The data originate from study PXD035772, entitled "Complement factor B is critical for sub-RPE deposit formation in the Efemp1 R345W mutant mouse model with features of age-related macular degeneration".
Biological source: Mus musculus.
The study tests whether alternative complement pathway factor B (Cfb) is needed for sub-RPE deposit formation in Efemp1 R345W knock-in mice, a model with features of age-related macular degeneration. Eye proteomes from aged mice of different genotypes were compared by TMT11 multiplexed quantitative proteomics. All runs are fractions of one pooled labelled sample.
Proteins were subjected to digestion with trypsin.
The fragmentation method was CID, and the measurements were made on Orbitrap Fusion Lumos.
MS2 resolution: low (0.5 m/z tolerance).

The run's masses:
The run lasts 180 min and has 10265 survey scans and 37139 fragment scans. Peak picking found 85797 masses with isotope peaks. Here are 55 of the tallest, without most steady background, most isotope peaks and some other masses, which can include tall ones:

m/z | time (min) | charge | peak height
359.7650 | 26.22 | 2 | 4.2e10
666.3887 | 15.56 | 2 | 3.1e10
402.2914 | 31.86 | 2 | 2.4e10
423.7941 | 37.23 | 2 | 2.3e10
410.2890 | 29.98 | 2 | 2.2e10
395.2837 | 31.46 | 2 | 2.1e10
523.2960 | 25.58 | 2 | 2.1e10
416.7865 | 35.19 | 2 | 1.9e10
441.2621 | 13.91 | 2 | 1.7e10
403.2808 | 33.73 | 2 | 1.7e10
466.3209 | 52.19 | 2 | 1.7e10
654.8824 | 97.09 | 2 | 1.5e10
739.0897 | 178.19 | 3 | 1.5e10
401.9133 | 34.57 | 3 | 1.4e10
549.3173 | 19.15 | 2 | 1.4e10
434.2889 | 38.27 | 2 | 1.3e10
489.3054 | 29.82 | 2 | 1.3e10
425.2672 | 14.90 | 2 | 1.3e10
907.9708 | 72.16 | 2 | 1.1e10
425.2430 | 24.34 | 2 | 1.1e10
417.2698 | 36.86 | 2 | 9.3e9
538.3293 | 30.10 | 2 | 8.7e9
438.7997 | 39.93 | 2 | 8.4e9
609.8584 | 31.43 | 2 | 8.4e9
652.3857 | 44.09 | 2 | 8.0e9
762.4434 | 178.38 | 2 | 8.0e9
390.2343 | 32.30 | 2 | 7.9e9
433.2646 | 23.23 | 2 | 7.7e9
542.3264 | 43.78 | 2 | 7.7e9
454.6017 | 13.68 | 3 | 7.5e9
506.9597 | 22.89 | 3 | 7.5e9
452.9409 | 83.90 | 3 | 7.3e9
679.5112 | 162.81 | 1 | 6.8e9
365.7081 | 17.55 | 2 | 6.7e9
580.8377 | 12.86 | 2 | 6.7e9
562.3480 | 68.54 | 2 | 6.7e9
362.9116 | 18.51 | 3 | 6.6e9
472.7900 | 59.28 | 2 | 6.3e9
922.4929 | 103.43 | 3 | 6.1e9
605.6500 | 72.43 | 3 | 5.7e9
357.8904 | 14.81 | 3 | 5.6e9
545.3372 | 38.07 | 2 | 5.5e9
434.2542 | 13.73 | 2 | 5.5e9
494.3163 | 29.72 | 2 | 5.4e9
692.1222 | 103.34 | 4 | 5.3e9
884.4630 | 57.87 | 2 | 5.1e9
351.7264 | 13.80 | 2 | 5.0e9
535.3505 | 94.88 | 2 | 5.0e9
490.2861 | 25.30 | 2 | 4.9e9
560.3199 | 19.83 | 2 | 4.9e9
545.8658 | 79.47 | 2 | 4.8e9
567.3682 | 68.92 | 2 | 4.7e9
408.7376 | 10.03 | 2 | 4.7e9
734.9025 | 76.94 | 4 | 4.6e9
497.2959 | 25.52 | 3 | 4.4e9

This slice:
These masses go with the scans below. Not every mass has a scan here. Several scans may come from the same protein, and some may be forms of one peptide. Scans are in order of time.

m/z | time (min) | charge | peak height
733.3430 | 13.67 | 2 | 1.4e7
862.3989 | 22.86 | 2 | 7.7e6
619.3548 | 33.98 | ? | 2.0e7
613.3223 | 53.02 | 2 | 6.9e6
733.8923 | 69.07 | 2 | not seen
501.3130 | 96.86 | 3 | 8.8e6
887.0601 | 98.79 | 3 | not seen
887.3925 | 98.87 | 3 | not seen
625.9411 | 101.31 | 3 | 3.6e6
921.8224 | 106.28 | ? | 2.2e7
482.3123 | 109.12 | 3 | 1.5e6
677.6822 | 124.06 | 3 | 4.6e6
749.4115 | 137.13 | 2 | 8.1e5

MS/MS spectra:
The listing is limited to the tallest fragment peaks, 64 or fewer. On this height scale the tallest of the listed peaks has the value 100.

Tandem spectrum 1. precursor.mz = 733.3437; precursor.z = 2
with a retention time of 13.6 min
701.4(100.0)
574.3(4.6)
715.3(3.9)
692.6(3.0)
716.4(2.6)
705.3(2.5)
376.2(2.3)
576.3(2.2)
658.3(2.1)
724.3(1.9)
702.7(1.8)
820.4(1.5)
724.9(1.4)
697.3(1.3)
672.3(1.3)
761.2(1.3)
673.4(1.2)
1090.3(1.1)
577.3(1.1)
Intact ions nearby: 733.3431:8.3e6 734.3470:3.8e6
Labelled peaks: y(1) 376.2, y(3) 576.3, y(4) 705.3, y(8)(2+) 574.3, b(6) 761.2, b(9) 1090.3, y(3) isotope 577.3
Interpretation: [Acetyl]-M[Oxidation]EGNRDEAEK[TMT6plex] (90%)

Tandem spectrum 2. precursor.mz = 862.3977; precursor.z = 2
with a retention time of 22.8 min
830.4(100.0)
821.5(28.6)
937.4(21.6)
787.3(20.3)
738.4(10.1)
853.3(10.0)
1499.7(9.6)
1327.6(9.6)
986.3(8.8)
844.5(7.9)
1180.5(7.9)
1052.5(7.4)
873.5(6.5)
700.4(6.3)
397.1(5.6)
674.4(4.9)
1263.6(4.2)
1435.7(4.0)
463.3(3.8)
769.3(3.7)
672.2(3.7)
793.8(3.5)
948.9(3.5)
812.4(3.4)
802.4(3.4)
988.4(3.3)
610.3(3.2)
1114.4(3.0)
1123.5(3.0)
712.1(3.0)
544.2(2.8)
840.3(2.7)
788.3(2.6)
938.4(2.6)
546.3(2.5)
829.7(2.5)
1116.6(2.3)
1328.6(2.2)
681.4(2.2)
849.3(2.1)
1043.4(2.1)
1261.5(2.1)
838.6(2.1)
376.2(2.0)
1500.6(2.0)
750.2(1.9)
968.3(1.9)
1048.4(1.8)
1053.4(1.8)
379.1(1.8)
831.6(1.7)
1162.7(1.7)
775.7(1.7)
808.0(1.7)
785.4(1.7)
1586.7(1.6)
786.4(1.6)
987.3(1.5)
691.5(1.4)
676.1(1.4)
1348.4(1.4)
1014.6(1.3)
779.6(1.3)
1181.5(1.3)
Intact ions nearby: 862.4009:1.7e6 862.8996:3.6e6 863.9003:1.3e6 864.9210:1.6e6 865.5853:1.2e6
Labelled peaks: y(1) 376.2, y(2) 463.3, y(3) 610.3, y(4) 681.4, y(5) 738.4, y(7) 937.4, y(8) 1052.5, y(9) 1123.5, y(10) 1180.5, y(11) 1327.6, y(13) 1499.7, y(14)(2+) 793.8, b(4) 397.1, b(5) 544.2, b(7) 672.2, b(8) 787.3, b(10) 986.3, b(11) 1043.4, b(12) 1114.4, b(13) 1261.5, y(6)-17 849.3, b(4)-18 379.1, b(8)-18 769.3, b(9)-18 840.3, b(10)-18 968.3, prec-18(2+) 853.3, b(8) isotope 788.3, y(7) isotope 938.4, b(10) isotope 987.3, y(8) isotope 1053.4, y(10) isotope 1181.5, y(11) isotope 1328.6, y(13) isotope 1500.6
Interpretation: HSGDFGADAQGAM[Oxidation]SK[TMT6plex] (99%)

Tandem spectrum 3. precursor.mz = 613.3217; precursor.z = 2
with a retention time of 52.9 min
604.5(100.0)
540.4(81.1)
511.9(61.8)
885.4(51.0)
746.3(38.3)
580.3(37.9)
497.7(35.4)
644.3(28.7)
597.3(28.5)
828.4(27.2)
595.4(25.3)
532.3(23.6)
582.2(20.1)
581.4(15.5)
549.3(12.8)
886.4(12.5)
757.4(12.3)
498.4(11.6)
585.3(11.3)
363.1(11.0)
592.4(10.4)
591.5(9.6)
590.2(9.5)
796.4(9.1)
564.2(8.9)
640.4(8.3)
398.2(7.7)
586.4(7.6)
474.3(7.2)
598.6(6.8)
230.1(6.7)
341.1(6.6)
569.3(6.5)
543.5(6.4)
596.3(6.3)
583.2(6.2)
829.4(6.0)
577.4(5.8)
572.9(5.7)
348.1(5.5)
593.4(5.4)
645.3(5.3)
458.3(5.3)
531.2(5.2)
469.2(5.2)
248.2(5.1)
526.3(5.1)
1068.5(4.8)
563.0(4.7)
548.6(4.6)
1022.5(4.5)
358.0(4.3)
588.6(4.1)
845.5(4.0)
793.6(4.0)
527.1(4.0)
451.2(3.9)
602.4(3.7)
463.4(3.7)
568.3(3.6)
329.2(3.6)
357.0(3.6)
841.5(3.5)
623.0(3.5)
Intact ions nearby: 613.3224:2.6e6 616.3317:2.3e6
Labelled peaks: y(3) 341.1, y(4) 398.2, y(5) 469.2, y(6) 582.2, b(1) 329.2, b(2) 458.3, b(4) 644.3, b(5) 757.4, b(6) 828.4, b(7) 885.4, b(8) 1022.5, b(8)(2+) 511.9, b(9)(2+) 540.4, y(5)-18 451.2, prec-18(2+) 604.5, y(6) isotope 583.2, b(4) isotope 645.3, b(6) isotope 829.4, b(7) isotope 886.4
Interpretation: [TMT6plex]-VEADLAGHGQ (95%)

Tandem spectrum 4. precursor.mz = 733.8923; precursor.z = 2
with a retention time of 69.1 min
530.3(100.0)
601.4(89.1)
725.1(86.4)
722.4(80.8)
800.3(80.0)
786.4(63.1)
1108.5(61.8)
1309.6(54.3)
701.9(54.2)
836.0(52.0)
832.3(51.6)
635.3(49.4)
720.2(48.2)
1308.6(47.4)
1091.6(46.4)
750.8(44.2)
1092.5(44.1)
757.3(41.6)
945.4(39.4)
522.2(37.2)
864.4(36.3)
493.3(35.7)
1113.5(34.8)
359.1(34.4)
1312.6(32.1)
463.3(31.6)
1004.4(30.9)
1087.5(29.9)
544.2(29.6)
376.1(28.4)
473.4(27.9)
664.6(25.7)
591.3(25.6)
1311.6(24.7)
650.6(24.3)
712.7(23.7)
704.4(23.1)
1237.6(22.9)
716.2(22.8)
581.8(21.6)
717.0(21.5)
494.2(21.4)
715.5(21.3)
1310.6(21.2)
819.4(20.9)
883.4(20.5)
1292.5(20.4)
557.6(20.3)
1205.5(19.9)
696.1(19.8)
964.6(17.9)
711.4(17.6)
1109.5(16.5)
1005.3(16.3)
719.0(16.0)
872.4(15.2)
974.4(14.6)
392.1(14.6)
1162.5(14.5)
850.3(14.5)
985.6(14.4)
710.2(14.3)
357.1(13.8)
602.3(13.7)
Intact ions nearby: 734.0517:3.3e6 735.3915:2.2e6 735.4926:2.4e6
Labelled peaks: y(7) 832.3, y(8) 945.4, y(8)(2+) 473.4, y(9) 1108.5, b(1) 359.1, b(2) 522.2, b(3) 635.3, b(4) 722.4, b(5) 850.3, b(8) 1205.5, b(9) 1292.5, b(4)-18 704.4, prec-18(2+) 725.1, y(9) isotope 1109.5
Interpretation: [TMT6plex]-EYLSQNQLSR (99%)

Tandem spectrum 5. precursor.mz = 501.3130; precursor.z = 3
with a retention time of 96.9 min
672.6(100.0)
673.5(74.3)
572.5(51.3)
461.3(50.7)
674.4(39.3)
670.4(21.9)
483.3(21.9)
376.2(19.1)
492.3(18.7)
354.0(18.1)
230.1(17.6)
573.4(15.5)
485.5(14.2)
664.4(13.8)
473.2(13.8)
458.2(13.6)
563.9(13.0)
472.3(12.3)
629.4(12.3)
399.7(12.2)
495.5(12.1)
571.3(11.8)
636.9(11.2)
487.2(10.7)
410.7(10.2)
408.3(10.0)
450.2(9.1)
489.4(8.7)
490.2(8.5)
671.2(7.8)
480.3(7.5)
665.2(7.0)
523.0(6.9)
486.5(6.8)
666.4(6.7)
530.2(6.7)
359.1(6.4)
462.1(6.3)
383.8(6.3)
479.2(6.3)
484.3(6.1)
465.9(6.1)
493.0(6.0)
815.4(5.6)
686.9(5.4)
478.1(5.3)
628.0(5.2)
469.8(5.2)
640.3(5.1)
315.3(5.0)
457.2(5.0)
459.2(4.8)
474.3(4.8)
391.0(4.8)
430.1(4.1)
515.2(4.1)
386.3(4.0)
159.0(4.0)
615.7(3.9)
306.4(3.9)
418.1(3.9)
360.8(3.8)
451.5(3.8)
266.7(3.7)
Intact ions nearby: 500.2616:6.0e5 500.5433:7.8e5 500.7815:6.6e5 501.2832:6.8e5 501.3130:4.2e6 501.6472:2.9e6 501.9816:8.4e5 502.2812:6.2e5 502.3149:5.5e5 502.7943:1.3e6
Labelled peaks: y(1) 376.2, y(6)(2+) 523.0, y(7)(2+) 572.5, b(1) 359.1, b(2) 458.2, b(3) 571.3, b(4) 670.4, b(7)(2+) 563.9, y(3)-17 629.4, prec-18(3+) 495.5, imm. W 159.0, b(2) isotope 459.2, b(4) isotope 671.2
Interpretation: [TMT6plex]-EVIVWNRK[TMT6plex] (99%)

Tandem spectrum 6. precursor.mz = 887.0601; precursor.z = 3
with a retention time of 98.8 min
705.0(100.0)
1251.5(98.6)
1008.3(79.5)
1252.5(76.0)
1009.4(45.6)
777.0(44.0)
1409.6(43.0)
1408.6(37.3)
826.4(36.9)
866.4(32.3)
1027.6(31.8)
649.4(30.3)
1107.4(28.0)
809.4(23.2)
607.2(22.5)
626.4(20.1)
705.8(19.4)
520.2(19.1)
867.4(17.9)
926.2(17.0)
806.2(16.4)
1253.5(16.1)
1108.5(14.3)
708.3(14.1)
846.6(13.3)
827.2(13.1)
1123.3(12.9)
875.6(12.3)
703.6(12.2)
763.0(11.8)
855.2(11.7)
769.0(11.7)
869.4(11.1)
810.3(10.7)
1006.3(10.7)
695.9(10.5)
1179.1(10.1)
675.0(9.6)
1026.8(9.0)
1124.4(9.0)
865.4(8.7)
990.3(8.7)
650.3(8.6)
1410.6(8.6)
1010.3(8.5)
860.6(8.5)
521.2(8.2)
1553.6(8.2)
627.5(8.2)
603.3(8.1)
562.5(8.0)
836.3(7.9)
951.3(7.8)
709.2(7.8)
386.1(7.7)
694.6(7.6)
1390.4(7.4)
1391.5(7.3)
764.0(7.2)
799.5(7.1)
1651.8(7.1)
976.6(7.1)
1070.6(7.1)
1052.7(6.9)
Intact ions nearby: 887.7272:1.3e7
Labelled peaks: y(4) 520.2, y(5) 607.2, y(6) 708.3, y(7) 836.3, y(8) 951.3, y(9) 1008.3, y(10) 1107.4, y(13) 1408.6, y(13)(2+) 705.0, y(14)(2+) 769.0, y(17)(2+) 926.2, y(18)(2+) 1006.3, b(4) 649.4, b(5) 809.4, b(6) 866.4, b(8) 1123.3, b(8)(2+) 562.5, b(9) 1251.5, b(9)(2+) 626.4, b(11)(2+) 703.6, b(12)(2+) 777.0, b(13) 1651.8, b(13)(2+) 826.4, b(14)(2+) 855.2, b(16)(2+) 976.6, b(18)(2+) 1070.6, b(20)(2+) 1179.1, y(9)-18 990.3, y(13)-18(2+) 695.9, b(4) isotope 650.3, y(6) isotope 709.2, b(5) isotope 810.3, b(6) isotope 867.4, y(9) isotope 1009.4, y(10) isotope 1108.5, b(8) isotope 1124.4, b(9) isotope 1252.5
Interpretation: [TMT6plex]-GSFQC[Carbamidomethyl]GPC[Carbamidomethyl]QPGFVGDQTSGC[Carbamidomethyl]QR (99%)

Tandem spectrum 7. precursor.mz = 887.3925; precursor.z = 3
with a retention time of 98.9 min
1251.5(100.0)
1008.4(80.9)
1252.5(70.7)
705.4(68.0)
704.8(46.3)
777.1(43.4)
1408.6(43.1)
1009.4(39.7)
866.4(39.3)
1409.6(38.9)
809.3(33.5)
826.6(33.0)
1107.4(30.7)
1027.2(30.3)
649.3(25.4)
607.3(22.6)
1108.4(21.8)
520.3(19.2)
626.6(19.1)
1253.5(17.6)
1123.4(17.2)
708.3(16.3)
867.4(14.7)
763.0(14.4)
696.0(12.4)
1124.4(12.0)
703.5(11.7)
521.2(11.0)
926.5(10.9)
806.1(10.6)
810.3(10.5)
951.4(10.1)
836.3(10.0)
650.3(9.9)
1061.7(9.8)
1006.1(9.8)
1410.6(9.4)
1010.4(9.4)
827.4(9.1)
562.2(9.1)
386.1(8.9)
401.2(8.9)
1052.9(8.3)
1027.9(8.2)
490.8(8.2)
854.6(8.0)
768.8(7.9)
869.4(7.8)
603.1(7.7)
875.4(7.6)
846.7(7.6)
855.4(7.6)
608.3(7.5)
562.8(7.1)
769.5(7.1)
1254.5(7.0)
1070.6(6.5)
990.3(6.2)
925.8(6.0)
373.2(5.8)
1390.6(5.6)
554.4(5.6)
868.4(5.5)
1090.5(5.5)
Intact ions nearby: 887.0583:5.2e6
Labelled peaks: y(4) 520.3, y(5) 607.3, y(6) 708.3, y(7) 836.3, y(8) 951.4, y(9) 1008.4, y(10) 1107.4, y(10)(2+) 554.4, y(13) 1408.6, y(13)(2+) 704.8, y(14)(2+) 768.8, y(17)(2+) 925.8, y(18)(2+) 1006.1, b(4) 649.3, b(5) 809.3, b(6) 866.4, b(8) 1123.4, b(8)(2+) 562.2, b(9) 1251.5, b(11)(2+) 703.5, b(12)(2+) 777.1, b(13)(2+) 826.6, b(14)(2+) 855.4, b(17)(2+) 1027.2, b(18)(2+) 1070.6, y(9)-18 990.3, y(13)-18 1390.6, y(13)-18(2+) 696.0, y(5) isotope 608.3, b(4) isotope 650.3, b(5) isotope 810.3, b(6) isotope 867.4, y(9) isotope 1009.4, y(10) isotope 1108.4, b(8) isotope 1124.4, b(9) isotope 1252.5, y(13) isotope 1409.6
Interpretation: [TMT6plex]-GSFQC[Carbamidomethyl]GPC[Carbamidomethyl]QPGFVGDQTSGC[Carbamidomethyl]QR via the M+1 peak (99%)

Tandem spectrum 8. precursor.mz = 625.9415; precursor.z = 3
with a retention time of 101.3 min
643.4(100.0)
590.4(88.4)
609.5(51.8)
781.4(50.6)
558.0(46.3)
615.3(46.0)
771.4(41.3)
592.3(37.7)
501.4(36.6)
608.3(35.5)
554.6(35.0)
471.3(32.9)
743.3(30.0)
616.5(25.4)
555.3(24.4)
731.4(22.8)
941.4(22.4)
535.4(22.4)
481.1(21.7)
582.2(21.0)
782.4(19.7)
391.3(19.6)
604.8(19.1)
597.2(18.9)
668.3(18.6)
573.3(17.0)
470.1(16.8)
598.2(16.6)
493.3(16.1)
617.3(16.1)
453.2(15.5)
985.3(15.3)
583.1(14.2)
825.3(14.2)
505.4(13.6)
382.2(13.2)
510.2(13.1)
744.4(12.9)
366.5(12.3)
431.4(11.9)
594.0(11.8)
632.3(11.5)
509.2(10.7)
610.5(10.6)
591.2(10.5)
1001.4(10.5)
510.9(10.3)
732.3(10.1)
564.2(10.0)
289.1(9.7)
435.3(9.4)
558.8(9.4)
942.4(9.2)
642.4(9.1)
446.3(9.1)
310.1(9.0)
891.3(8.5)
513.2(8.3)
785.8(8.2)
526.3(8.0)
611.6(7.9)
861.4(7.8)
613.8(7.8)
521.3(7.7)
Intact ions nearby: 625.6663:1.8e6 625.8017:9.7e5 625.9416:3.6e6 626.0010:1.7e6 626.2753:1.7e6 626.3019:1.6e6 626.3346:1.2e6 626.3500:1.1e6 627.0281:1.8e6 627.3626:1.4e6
Labelled peaks: y(3) 435.3, y(4) 582.2, y(7) 825.3, y(8) 985.3, y(8)(2+) 493.3, y(9)(2+) 573.3, b(3) 632.3, b(4) 731.4, b(5) 891.3, b(6)(2+) 526.3, b(7)(2+) 554.6, b(11)(2+) 785.8, y(10)-18(2+) 613.8, y(4)-18 or y(9)-18(2+) 564.2, b(4) isotope 732.3
Interpretation: [TMT6plex]-C[Carbamidomethyl]IEVC[Carbamidomethyl]C[Carbamidomethyl]GSVM[Oxidation]EMR (85%)

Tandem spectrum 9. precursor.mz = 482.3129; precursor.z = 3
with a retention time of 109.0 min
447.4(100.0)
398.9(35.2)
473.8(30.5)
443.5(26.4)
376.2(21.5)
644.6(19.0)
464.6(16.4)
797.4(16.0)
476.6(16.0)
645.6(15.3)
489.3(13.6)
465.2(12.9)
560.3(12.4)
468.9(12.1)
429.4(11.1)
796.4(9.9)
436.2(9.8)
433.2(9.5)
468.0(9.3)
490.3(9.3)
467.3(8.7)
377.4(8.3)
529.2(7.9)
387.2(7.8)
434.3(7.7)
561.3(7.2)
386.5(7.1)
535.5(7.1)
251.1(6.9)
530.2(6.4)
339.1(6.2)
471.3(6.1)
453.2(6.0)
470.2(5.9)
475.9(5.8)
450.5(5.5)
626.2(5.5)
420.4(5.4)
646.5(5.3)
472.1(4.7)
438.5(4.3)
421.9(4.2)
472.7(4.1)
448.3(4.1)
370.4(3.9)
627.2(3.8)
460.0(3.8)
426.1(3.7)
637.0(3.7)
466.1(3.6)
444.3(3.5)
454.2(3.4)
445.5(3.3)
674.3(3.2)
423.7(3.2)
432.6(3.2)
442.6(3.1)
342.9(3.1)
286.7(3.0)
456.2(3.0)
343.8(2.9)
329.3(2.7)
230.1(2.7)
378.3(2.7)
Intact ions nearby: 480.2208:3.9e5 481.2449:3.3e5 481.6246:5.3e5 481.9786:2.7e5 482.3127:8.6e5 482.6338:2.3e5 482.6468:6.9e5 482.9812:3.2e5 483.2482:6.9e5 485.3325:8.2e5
Labelled peaks: y(1) 376.2, y(2) 489.3, y(3) 560.3, b(6)(2+) 443.5, prec-18(3+) 476.6
Interpretation: [TMT6plex]-RDAISLAIK[TMT6plex] (98%)

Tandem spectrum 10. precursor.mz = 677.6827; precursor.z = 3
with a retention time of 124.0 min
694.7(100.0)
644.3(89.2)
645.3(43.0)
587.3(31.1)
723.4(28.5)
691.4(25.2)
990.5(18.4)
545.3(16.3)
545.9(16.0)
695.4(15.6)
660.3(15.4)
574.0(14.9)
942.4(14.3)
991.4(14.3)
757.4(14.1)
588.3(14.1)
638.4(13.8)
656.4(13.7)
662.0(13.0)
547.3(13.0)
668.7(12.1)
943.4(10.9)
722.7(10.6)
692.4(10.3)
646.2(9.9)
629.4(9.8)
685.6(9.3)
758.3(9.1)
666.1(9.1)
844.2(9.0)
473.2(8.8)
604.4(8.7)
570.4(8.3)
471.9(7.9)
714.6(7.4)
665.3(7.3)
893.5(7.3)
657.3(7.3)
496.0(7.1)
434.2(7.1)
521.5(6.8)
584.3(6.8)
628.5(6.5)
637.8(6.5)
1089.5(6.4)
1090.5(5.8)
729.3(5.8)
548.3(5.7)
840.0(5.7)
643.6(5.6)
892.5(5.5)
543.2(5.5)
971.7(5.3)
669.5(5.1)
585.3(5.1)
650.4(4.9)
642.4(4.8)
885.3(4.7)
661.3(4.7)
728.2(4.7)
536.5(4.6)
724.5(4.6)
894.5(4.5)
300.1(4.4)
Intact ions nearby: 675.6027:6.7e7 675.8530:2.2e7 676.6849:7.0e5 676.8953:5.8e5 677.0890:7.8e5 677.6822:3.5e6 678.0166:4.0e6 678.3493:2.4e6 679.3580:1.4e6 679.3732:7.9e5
Labelled peaks: y(5) 587.3, y(6) 644.3, y(7) 757.4, y(9) 942.4, y(9)(2+) 471.9, y(10)(2+) 521.5, b(2) 434.2, b(3) 547.3, b(4) 604.4, b(5) 691.4, b(8) 990.5, b(9) 1089.5, b(9)(2+) 545.3, b(10)(2+) 574.0, b(12)(2+) 694.7, y(4)-17 473.2, y(13)-18(2+) 662.0, b(3) isotope 548.3, y(5) isotope 588.3, y(6) isotope 645.3, b(5) isotope 692.4, y(9) isotope 943.4, b(8) isotope 991.4
Interpretation: [TMT6plex]-GFIGSP[Oxidation]GEVGQLGPEGER (70%)

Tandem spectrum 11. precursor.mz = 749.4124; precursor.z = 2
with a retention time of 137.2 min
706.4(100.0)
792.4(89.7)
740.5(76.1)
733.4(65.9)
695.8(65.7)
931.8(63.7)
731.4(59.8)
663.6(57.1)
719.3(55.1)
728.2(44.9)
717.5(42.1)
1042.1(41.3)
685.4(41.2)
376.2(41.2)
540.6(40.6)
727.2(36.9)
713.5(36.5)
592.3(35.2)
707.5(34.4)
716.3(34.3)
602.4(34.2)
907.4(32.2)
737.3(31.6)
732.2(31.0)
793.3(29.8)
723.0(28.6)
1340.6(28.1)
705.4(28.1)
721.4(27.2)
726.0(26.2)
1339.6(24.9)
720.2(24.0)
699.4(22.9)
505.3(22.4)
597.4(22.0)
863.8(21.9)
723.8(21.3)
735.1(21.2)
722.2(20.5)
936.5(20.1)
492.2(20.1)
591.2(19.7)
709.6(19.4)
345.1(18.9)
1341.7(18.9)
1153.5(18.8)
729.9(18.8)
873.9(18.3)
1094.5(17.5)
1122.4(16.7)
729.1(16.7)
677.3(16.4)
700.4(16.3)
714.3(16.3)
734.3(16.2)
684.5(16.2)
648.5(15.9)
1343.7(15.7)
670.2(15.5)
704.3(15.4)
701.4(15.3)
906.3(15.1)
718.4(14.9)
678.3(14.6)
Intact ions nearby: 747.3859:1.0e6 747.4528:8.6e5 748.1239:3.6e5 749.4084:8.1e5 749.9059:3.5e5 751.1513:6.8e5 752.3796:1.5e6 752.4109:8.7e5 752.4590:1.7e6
Labelled peaks: y(1) 376.2, y(2) 505.3, y(3) 592.3, y(4) 705.4, y(5) 792.4, y(6) 907.4, y(8) 1153.5, b(1) 345.1, b(2) 492.2, b(3) 591.2, b(4) 706.4, b(6) 906.3, b(8) 1122.4, a(8) 1094.5, prec-18(2+) 740.5, b(4) isotope 707.5
Interpretation: [TMT6plex]-DFVDSLSEK[TMT6plex] (99%)

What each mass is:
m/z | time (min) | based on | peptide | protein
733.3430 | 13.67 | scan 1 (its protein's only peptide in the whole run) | [Acetyl]-M[Oxidation]EGNRDEAEK[TMT6plex] | Dnajb14 (rests on one peptide)
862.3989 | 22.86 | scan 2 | HSGDFGADAQGAM[Oxidation]SK[TMT6plex] | Mb
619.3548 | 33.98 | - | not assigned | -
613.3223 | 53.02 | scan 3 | [TMT6plex]-VEADLAGHGQ | Mb
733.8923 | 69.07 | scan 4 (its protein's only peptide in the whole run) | [TMT6plex]-EYLSQNQLSR | Rps6ka2 (rests on one peptide)
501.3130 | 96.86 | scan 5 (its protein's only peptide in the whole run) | [TMT6plex]-EVIVWNRK[TMT6plex] | Bpnt2 (rests on one peptide)
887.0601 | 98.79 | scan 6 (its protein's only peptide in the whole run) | [TMT6plex]-GSFQC[Carbamidomethyl]GPC[Carbamidomethyl]QPGFVGDQTSGC[Carbamidomethyl]QR | Comp (rests on one peptide)
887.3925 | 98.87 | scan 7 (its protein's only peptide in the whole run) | [TMT6plex]-GSFQC[Carbamidomethyl]GPC[Carbamidomethyl]QPGFVGDQTSGC[Carbamidomethyl]QR via the M+1 peak | Comp (rests on one peptide)
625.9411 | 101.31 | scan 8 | [TMT6plex]-C[Carbamidomethyl]IEVC[Carbamidomethyl]C[Carbamidomethyl]GSVM[Oxidation]EMR | Atp1a1
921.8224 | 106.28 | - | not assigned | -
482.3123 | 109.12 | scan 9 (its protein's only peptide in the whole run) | [TMT6plex]-RDAISLAIK[TMT6plex] | Apba1 (rests on one peptide)
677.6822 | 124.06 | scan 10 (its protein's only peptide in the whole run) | [TMT6plex]-GFIGSP[Oxidation]GEVGQLGPEGER (uncertain) | Col24a1, if the peptide is right (rests on one peptide)
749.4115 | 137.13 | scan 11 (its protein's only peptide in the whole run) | [TMT6plex]-DFVDSLSEK[TMT6plex] | Col28a1 (rests on one peptide)

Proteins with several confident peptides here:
- Scans 2 and 3: 2 peptides of Myoglobin (Mb, P04247). These scans cover residues 18-27 and 120-134 of its 154 residues.